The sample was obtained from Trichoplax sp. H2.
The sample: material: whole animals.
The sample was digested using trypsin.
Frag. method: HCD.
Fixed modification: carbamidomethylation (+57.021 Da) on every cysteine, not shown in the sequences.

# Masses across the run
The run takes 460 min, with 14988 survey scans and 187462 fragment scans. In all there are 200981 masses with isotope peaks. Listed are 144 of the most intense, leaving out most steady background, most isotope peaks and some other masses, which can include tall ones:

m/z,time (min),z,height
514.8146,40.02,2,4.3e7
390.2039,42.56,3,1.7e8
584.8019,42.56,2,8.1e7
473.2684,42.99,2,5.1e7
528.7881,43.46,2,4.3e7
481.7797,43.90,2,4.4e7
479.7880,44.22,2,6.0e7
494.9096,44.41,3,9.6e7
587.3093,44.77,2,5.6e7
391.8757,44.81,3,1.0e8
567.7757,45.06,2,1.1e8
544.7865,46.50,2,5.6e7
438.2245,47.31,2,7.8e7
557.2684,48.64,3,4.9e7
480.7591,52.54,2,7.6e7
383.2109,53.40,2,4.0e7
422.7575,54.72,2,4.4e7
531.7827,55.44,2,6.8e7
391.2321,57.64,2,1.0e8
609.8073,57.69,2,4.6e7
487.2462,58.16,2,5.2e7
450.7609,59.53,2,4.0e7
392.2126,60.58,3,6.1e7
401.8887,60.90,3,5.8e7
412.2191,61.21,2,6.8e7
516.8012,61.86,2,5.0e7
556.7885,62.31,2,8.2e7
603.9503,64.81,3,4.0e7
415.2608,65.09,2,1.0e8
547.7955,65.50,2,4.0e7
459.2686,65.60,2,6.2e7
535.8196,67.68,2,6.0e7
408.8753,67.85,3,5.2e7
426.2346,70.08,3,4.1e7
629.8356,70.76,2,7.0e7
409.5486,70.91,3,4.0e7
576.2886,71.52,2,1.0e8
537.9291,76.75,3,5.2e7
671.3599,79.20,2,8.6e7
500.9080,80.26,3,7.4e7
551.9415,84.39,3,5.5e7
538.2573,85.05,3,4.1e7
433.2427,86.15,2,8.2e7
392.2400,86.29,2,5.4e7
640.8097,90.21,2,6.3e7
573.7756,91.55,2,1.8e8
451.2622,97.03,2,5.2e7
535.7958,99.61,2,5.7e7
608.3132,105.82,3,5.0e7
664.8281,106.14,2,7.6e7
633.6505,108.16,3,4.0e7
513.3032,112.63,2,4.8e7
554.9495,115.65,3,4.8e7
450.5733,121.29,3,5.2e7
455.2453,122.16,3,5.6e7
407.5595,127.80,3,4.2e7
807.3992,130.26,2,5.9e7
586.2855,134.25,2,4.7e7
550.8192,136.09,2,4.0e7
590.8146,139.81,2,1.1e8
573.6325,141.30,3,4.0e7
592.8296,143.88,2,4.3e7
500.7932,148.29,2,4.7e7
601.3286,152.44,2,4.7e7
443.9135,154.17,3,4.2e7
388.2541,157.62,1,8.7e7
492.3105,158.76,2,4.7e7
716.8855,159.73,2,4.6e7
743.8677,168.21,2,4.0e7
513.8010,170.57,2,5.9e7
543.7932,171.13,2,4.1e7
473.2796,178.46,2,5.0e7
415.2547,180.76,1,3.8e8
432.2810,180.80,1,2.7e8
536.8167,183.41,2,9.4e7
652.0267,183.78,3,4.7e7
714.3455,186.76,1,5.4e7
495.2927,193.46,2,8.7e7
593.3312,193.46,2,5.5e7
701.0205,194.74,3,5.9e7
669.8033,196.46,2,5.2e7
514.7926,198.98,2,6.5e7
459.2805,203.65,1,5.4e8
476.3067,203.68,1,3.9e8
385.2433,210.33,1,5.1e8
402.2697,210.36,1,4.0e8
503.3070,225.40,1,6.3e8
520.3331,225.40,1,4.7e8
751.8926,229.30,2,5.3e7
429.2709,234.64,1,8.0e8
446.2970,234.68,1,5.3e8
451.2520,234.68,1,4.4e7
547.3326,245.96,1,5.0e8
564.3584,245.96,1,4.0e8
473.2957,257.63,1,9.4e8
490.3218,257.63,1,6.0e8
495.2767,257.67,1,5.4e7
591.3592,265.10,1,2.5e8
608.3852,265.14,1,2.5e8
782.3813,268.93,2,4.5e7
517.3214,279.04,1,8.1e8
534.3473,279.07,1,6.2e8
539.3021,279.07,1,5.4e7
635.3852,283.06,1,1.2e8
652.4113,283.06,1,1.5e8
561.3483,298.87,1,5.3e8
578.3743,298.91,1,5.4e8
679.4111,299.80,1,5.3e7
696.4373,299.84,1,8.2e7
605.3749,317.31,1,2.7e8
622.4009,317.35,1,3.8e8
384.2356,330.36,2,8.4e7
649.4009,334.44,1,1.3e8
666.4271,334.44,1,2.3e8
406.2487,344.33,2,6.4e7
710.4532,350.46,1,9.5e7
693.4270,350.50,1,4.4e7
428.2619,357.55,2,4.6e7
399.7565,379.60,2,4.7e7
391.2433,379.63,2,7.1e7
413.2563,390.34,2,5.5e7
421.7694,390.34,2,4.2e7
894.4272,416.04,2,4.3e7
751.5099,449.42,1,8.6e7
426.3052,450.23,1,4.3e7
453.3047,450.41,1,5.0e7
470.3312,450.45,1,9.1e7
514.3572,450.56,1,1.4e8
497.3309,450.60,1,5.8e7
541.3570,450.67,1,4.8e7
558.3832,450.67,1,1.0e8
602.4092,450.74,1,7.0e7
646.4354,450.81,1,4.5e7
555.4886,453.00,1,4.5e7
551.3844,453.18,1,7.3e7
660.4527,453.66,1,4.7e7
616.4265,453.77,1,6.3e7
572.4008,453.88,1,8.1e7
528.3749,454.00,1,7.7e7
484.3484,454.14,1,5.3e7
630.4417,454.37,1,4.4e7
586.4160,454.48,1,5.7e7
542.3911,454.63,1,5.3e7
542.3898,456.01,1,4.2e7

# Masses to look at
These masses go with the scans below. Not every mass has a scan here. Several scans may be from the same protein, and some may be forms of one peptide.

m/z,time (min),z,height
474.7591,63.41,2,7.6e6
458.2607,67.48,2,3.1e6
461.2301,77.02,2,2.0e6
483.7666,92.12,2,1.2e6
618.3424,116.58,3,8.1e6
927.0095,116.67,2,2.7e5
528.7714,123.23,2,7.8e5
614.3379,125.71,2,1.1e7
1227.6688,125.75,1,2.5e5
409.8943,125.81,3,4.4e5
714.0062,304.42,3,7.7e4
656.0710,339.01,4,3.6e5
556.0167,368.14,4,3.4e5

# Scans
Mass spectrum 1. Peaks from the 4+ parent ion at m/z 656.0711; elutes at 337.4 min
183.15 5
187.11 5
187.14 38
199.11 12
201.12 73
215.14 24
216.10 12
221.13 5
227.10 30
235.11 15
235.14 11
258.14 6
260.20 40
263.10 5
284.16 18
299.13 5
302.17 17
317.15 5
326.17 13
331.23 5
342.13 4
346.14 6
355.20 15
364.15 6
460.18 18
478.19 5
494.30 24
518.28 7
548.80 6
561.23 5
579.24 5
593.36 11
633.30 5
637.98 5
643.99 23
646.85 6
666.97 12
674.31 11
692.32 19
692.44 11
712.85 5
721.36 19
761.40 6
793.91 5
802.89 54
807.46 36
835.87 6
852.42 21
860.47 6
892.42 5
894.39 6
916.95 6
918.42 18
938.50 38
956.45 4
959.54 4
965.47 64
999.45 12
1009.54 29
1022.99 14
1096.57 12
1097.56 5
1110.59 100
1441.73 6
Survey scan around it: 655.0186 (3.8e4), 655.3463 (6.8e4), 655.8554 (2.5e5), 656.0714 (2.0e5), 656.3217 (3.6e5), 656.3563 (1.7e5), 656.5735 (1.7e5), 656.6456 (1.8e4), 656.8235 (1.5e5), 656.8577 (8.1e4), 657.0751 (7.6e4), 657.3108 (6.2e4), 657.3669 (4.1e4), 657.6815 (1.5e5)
Fragment assignments: {"260.20": "y_2 +IK", "518.28": "y_4 +EE", "633.30": "y_5 +D", "317.15": "y_5++", "761.40": "y_6 +K", "860.47": "y_7 +V", "959.54": "y_8 +V", "548.80": "y_9++ +H", "1441.73": "y_12 +ESE", "721.36": "y_12++", "802.89": "y_13++ +Y", "852.42": "y_14++ +V", "916.95": "y_15++ +E", "965.47": "y_16++ +P", "643.99": "y_16+++", "1022.99": "y_17++ +D", "215.14": "b_2 +IT", "692.32": "b_7", "918.42": "b_9 +PE", "712.85": "y_12-NH3++", "956.45": "y_16-H2O++", "674.31": "b_7-H2O", "187.14": "a_2", "216.10": "int. TGG", "326.17": "int. PEV", "342.13": "int. DPE", "346.14": "int. TFD-H2O", "364.15": "int. TFD"}
Possible peptides: {"ITGGTFDPEVYESEHVVKDEEIK": "99%"}
From: Peptidase M24 domain-containing protein (TRIADDRAFT_64279, B3S8A7, Trichoplax adhaerens)
Probably mixed in: TVTAMDVVYALK, charge 2, m/z 655.86; its peaks: b_2 201.12, b_3 302.17, y_3 331.23, y_4 494.30, y_5 593.36, y_6 692.44, y_7 807.46, y_8 938.50, y_9 1009.54, y_10 1110.59

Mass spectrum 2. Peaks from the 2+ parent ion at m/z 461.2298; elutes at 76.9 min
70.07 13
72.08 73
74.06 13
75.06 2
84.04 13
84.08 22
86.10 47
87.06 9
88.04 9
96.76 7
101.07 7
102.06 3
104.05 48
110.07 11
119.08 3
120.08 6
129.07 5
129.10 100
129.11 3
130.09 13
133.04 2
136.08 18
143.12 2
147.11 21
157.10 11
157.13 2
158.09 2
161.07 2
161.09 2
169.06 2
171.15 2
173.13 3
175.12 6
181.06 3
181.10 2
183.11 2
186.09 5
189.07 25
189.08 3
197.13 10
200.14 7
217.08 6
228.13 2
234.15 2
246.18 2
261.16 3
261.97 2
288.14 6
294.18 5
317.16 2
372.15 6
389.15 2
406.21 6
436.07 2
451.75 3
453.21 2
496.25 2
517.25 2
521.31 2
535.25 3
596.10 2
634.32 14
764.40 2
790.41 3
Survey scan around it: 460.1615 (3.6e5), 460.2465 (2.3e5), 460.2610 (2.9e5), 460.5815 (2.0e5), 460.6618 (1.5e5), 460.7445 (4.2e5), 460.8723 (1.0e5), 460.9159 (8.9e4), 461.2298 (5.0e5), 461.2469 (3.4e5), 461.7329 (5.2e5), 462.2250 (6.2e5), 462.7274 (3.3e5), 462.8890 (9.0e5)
Fragment assignments: {"147.11": "y_1 +K", "246.18": "y_2 +V", "406.21": "y_3 +C", "535.25": "y_4 +E", "634.32": "y_5 +V", "790.41": "y_7 +GV", "189.07": "b_2 +MG", "288.14": "b_3 +V", "129.10": "y_1-H2O", "130.09": "y_1-NH3", "517.25": "y_4-H2O", "161.07": "a_2", "389.15": "int. VEC", "72.08": "Imm-V", "84.04": "Imm-E-H2O", "84.08": "Imm-K-NH3", "102.06": "Imm-E", "104.05": "Imm-M", "133.04": "Imm-C(cam)"}
Possible peptides: {"MGVVECVK": "99%"}
From: Peptidase M24 domain-containing protein (TRIADDRAFT_64279, B3S8A7, Trichoplax adhaerens)

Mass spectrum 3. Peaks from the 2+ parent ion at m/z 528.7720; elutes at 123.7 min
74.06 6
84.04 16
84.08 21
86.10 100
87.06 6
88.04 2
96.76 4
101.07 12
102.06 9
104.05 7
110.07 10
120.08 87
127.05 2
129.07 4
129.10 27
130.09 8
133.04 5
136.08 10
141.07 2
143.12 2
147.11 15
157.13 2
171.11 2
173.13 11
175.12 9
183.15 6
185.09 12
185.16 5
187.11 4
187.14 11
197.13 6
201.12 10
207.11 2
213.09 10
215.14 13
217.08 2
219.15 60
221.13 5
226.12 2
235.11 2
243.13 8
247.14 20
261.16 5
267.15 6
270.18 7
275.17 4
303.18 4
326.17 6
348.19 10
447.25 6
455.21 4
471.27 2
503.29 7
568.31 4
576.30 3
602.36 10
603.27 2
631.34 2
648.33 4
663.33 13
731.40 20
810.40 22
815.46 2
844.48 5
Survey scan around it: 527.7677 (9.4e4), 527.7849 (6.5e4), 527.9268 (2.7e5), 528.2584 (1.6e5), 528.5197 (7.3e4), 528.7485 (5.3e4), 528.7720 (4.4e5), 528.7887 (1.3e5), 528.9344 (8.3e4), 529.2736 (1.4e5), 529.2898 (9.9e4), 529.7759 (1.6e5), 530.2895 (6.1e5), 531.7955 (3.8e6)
Fragment assignments: {"147.11": "y_1 +K", "261.16": "y_2 +N", "348.19": "y_3 +S", "447.25": "y_4 +V", "576.30": "y_5 +E", "663.33": "y_6 +S", "810.40": "y_7 +F", "247.14": "b_2 +VF", "129.10": "y_1-H2O", "130.09": "y_1-NH3", "219.15": "a_2", "84.04": "Imm-E-H2O", "84.08": "Imm-K-NH3", "87.06": "Imm-N", "102.06": "Imm-E", "120.08": "Imm-F"}
Possible peptides: {"VFFSEVSNK": "99%"}
From: Peptidase M24 domain-containing protein (TRIADDRAFT_64279, B3S8A7, Trichoplax adhaerens)

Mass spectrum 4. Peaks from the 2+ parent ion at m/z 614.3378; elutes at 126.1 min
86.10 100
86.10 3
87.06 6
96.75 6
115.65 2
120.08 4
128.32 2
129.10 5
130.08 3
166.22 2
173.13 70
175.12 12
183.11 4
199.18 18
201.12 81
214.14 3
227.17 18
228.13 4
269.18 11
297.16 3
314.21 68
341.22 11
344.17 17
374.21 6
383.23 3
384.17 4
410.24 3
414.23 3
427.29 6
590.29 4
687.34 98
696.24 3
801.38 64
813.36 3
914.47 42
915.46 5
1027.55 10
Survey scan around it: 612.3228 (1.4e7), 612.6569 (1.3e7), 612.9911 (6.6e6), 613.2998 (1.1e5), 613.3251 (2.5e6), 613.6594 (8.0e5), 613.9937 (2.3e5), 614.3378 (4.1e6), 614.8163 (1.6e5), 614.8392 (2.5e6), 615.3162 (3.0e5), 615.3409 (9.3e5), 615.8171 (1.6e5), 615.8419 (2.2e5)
Fragment assignments: {"175.12": "y_1 +R", "374.21": "y_3 +AQ", "590.29": "y_5 +SE", "687.34": "y_6 +P", "344.17": "y_6++", "801.38": "y_7 +N", "914.47": "y_8 +L", "1027.55": "y_9 +I", "201.12": "b_2 +SI", "314.21": "b_3 +I", "427.29": "b_4 +L", "183.11": "b_2-H2O", "173.13": "a_2", "199.18": "int. II-CO", "227.17": "int. II", "228.13": "int. LN", "341.22": "int. ILN", "86.10": "Imm-L/I", "87.06": "Imm-N"}
Possible peptides: {"SIILNPSEAQR": "99%"}
From: Peptidase M24 domain-containing protein (TRIADDRAFT_64279, B3S8A7, Trichoplax adhaerens)

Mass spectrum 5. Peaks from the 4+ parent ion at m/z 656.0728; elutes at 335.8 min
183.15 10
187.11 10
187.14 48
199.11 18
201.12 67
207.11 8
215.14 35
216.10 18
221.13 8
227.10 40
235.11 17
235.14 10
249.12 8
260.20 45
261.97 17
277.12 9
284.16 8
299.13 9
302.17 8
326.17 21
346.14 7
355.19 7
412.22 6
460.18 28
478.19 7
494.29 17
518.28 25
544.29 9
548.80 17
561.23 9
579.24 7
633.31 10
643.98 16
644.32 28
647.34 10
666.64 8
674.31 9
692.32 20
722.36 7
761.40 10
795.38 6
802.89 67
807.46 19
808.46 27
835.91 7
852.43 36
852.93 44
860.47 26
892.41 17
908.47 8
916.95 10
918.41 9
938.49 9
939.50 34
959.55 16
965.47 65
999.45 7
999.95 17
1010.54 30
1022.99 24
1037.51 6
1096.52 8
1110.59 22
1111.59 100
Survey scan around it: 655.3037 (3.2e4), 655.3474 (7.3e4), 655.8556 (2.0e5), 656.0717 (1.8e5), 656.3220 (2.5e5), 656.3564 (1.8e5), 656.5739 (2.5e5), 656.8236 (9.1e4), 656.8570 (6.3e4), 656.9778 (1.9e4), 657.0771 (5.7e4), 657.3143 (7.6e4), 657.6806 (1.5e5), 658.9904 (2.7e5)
The same precursor as scan 1, but 2 min earlier. Recurring here: scan 1's y_8, y_9++, y_13++, y_14++, y_15++, y_16++, y_16+++ and y_17++.
Fragment assignments: {"260.20": "y_2 +IK", "518.28": "y_4 +EE", "633.31": "y_5 +D", "761.40": "y_6 +K", "860.47": "y_7 +V", "959.55": "y_8 +V", "548.80": "y_9++ +H", "802.89": "y_13++", "852.43": "y_14++ +V", "916.95": "y_15++ +E", "965.47": "y_16++ +P", "643.98": "y_16+++", "1022.99": "y_17++ +D", "1096.52": "y_18++ +F", "215.14": "b_2 +IT", "692.32": "b_7", "918.41": "b_9 +PE", "412.22": "b_5-H2O", "674.31": "b_7-H2O", "187.14": "a_2", "216.10": "int. TGG", "326.17": "int. PEV", "644.32": "y_16+++ 13C", "852.93": "y_14++ 13C"}
Possible peptides: {"ITGGTFDPEVYESEHVVKDEEIK": "99%"}
From: Peptidase M24 domain-containing protein (TRIADDRAFT_64279, B3S8A7, Trichoplax adhaerens)
Probably mixed in: TVTAMDVVYALK, charge 2, m/z 655.86; its peaks: b_2 201.12, b_3 302.17, y_4 494.29, y_7 807.46, y_8 938.49, y_10 1110.59

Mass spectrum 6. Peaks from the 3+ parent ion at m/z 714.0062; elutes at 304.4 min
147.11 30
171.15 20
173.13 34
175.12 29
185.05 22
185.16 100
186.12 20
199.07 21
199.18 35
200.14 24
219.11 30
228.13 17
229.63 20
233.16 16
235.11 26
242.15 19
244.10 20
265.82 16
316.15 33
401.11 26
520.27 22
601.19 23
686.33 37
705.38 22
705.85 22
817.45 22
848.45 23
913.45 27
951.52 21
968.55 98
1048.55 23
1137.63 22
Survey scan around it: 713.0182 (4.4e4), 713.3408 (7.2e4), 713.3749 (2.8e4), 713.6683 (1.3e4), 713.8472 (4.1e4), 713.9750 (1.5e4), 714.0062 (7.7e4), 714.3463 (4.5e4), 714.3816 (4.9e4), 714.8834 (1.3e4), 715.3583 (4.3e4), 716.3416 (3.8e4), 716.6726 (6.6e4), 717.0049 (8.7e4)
Fragment assignments: no ion series assigned
Possible peptides: none found

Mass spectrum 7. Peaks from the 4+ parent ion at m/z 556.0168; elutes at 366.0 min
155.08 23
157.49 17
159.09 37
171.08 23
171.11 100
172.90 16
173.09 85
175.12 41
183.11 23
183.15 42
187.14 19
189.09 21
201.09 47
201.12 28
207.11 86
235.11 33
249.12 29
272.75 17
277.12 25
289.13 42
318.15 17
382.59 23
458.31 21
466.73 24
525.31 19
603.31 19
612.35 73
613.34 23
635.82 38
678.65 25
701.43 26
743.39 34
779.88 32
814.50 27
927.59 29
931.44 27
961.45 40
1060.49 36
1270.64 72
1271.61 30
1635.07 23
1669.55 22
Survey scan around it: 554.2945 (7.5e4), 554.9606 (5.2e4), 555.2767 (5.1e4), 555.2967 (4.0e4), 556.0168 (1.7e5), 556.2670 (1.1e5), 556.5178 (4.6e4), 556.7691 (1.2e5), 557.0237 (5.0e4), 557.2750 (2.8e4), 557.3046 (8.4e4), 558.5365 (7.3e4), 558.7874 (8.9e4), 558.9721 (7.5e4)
Fragment assignments: {"525.31": "y_4", "612.35": "y_5 +S", "743.39": "y_6 +M", "931.44": "y_8 +GM", "1060.49": "y_9 +E", "1270.64": "y_11 +PI", "635.82": "y_11++", "779.88": "y_13++ +CK", "961.45": "y_16++ +SFE", "171.11": "b_2 +VA"}
Possible peptides: {"VAESFECKPIEGMMSHQLK": "99%"}
From: Peptidase M24 domain-containing protein (TRIADDRAFT_64279, B3S8A7, Trichoplax adhaerens)

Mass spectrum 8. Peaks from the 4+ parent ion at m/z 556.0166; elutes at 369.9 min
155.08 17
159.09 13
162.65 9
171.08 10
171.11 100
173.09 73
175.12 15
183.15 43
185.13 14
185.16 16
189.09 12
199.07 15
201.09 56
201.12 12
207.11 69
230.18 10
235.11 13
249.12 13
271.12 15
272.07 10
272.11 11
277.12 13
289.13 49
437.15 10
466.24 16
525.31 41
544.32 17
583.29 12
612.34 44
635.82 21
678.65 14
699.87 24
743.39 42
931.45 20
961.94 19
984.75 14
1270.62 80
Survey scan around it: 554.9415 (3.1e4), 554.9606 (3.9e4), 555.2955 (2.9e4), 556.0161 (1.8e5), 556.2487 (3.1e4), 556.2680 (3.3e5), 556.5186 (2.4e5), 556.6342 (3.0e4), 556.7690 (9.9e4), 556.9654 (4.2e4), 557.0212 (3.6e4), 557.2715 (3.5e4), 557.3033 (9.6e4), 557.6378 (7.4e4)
The same precursor as scan 7, but 4 min later. Recurring here: that scan's b_2, y_4, y_5, y_6, y_8, y_11 and y_11++.
Fragment assignments: {"525.31": "y_4", "612.34": "y_5 +S", "743.39": "y_6 +M", "931.45": "y_8 +GM", "1270.62": "y_11 +PIE", "635.82": "y_11++", "699.87": "y_12++ +K", "171.11": "b_2 +VA", "437.15": "int. FEC"}
Possible peptides: {"VAESFECKPIEGMMSHQLK": "90%"}
From: Peptidase M24 domain-containing protein (TRIADDRAFT_64279, B3S8A7, Trichoplax adhaerens)

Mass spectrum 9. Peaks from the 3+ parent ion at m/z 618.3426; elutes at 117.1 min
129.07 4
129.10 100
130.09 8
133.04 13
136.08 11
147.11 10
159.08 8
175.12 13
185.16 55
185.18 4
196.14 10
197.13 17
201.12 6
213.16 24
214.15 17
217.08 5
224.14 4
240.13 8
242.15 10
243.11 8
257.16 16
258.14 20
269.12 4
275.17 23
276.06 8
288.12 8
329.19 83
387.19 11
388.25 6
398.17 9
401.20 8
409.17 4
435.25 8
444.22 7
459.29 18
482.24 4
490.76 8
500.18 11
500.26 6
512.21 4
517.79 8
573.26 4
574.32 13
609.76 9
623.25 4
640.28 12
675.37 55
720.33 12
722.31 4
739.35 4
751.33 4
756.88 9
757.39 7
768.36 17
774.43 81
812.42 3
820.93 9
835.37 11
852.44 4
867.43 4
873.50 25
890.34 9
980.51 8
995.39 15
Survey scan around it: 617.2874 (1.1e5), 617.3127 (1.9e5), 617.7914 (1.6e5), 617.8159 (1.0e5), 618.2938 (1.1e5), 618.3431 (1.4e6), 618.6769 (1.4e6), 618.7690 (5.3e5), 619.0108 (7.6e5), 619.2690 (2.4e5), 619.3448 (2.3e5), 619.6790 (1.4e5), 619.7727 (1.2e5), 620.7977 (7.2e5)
Fragment assignments: {"147.11": "y_1 +K", "275.17": "y_2 +Q", "388.25": "y_3 +I", "459.29": "y_4 +A", "574.32": "y_5 +D", "675.37": "y_6 +T", "774.43": "y_7 +V", "873.50": "y_8 +V", "756.88": "y_14++", "820.93": "y_15++ +K", "213.16": "b_2 +LV", "980.51": "b_9", "490.76": "b_9++", "129.10": "y_1-H2O", "130.09": "y_1-NH3", "257.16": "y_2-H2O", "258.14": "y_2-NH3", "812.42": "y_15-NH3++", "482.24": "b_9-NH3++", "185.16": "a_2", "201.12": "int. VT", "217.08": "int. TD", "243.11": "int. NQ", "269.12": "int. PGN", "288.12": "int. TDA", "387.19": "int. VTDA", "398.17": "int. PGNE", "401.20": "int. TDAI", "512.21": "int. PGNEN"}
Possible peptides: {"LVKPGNENQVVTDAIQK": "99%"}
From: Peptidase M24 domain-containing protein (TRIADDRAFT_64279, B3S8A7, Trichoplax adhaerens)
Probably mixed in: QLCDFEDPGR, charge 2, m/z 618.77; its peaks: y_1 175.12, b_2 242.15, y_3 329.19, y_4 444.22, y_5 573.26, y_6 720.33, y_8 995.39

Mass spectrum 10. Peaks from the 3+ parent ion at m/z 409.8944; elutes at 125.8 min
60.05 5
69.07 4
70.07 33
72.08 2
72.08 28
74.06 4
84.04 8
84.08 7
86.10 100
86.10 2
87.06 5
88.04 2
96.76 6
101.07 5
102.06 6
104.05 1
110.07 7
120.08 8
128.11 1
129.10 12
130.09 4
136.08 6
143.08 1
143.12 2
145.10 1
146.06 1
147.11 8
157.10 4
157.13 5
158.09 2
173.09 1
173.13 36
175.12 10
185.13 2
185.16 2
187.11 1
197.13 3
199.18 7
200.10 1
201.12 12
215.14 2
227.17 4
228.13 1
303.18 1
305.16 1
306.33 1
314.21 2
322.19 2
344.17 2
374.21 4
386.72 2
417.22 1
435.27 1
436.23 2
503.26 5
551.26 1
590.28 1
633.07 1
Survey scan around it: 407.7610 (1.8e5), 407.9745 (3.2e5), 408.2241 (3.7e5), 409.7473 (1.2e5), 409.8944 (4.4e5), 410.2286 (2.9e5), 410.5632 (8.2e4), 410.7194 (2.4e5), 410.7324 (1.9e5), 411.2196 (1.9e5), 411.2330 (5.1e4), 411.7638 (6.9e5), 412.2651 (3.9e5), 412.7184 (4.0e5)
The same neutral mass as scan 4, in a different charge state and at about the same time. Recurring here: scan 4's b_2, b_3, y_1, y_3 and y_6++.
Fragment assignments: {"175.12": "y_1 +R", "303.18": "y_2 +Q", "374.21": "y_3 +A", "503.26": "y_4 +E", "344.17": "y_6++ +PS", "201.12": "b_2 +SI", "314.21": "b_3 +I", "158.09": "y_1-NH3", "60.05": "a_1", "173.13": "a_2", "199.18": "int. II-CO", "200.10": "int. AQ", "227.17": "int. II", "228.13": "int. LN", "70.07": "Imm-P", "84.04": "Imm-E-H2O", "86.10": "Imm-L/I", "87.06": "Imm-N", "101.07": "Imm-Q", "102.06": "Imm-E"}
Possible peptides: {"SIILNPSEAQR": "99%"}
From: Peptidase M24 domain-containing protein (TRIADDRAFT_64279, B3S8A7, Trichoplax adhaerens)

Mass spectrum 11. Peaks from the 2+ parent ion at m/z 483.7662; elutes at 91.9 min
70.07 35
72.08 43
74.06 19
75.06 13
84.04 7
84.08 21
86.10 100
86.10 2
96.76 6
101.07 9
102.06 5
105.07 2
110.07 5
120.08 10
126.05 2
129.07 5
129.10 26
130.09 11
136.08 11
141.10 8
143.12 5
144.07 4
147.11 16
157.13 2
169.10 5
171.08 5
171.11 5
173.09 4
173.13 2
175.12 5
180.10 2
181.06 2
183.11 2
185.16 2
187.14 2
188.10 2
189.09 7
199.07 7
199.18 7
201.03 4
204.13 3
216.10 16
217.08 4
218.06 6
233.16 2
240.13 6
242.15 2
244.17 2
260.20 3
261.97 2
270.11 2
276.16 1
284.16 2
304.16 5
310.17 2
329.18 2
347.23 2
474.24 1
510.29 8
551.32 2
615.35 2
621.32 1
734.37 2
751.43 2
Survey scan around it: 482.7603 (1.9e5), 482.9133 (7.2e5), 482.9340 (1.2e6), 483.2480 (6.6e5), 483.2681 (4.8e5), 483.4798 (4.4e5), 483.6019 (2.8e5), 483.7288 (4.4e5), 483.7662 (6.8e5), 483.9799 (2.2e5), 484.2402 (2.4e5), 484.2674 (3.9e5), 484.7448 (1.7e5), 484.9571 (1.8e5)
Fragment assignments: {"147.11": "y_1 +K", "260.20": "y_2 +L", "347.23": "y_3 +S", "510.29": "y_4 +Y", "751.43": "y_6 +LQ", "216.10": "b_2 +TN", "329.18": "b_3 +L", "129.10": "y_1-H2O", "130.09": "y_1-NH3", "621.32": "y_5-NH3", "199.07": "b_2-NH3", "74.06": "a_1", "188.10": "a_2", "84.04": "Imm-Q-NH3", "84.08": "Imm-K-NH3", "86.10": "Imm-L/I", "101.07": "Imm-Q", "136.08": "Imm-Y"}
Possible peptides: {"TNLQYSLK": "85%"}
From: Peptidase M24 domain-containing protein (TRIADDRAFT_64279, B3S8A7, Trichoplax adhaerens)

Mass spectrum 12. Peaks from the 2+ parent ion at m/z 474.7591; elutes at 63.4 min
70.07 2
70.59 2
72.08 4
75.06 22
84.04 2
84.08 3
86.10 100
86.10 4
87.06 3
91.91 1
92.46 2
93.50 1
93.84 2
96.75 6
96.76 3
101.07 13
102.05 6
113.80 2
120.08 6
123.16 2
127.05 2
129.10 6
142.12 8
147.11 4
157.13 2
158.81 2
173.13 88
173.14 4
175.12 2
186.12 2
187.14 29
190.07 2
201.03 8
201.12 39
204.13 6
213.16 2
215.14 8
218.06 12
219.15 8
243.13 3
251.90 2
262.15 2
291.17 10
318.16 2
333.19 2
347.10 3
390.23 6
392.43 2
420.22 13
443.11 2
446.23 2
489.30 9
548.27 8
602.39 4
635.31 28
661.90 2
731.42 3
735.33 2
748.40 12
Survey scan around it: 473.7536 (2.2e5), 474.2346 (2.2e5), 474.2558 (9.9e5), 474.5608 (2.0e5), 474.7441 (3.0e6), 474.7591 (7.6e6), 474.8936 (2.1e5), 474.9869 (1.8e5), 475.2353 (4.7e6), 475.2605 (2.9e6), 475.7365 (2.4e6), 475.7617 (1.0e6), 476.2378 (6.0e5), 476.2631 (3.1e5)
Fragment assignments: {"175.12": "y_1 +R", "262.15": "y_2 +S", "333.19": "y_3 +A", "420.22": "y_4 +S", "548.27": "y_5 +Q", "635.31": "y_6 +S", "318.16": "y_6++", "748.40": "y_7 +L", "201.12": "b_2 +SL", "173.13": "a_2", "84.04": "Imm-Q-NH3", "86.10": "Imm-L/I", "101.07": "Imm-Q"}
Possible peptides: {"SLLSQSASR": "99%"}
From: Peptidase M24 domain-containing protein (TRIADDRAFT_64279, B3S8A7, Trichoplax adhaerens)
Probably mixed in: GCEIVVSGK, charge 2, m/z 474.74; its peaks: y_1 147.11, y_2 204.13, b_2 218.06, y_3 291.17, y_4 390.23, y_5 489.30, y_6 602.39

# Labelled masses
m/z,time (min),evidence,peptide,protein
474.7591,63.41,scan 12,SLLSQSASR,Peptidase M24 domain-containing protein (B3S8A7)
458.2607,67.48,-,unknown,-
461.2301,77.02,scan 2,MGVVECVK,Peptidase M24 domain-containing protein (B3S8A7)
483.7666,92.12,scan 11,TNLQYSLK,Peptidase M24 domain-containing protein (B3S8A7)
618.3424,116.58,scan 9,LVKPGNENQVVTDAIQK,Peptidase M24 domain-containing protein (B3S8A7)
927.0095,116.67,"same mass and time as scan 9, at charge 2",LVKPGNENQVVTDAIQK,Peptidase M24 domain-containing protein (B3S8A7)
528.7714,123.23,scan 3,VFFSEVSNK,Peptidase M24 domain-containing protein (B3S8A7)
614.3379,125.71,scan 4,SIILNPSEAQR,Peptidase M24 domain-containing protein (B3S8A7)
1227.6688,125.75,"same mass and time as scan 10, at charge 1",SIILNPSEAQR,Peptidase M24 domain-containing protein (B3S8A7)
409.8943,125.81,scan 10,SIILNPSEAQR,Peptidase M24 domain-containing protein (B3S8A7)
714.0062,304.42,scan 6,unknown,-
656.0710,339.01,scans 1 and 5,ITGGTFDPEVYESEHVVKDEEIK,Peptidase M24 domain-containing protein (B3S8A7)
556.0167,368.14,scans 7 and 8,VAESFECKPIEGMMSHQLK,Peptidase M24 domain-containing protein (B3S8A7)

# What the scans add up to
- Scans 1, 2, 3, 4, 5, 7, 8, 9, 10, 11 and 12: 8 peptides of Peptidase M24 domain-containing protein (TRIADDRAFT_64279, B3S8A7, Trichoplax adhaerens). These scans cover residues 160-195, 204-214, 254-261, 267-275, 294-301 and 336-367 of its 385 residues.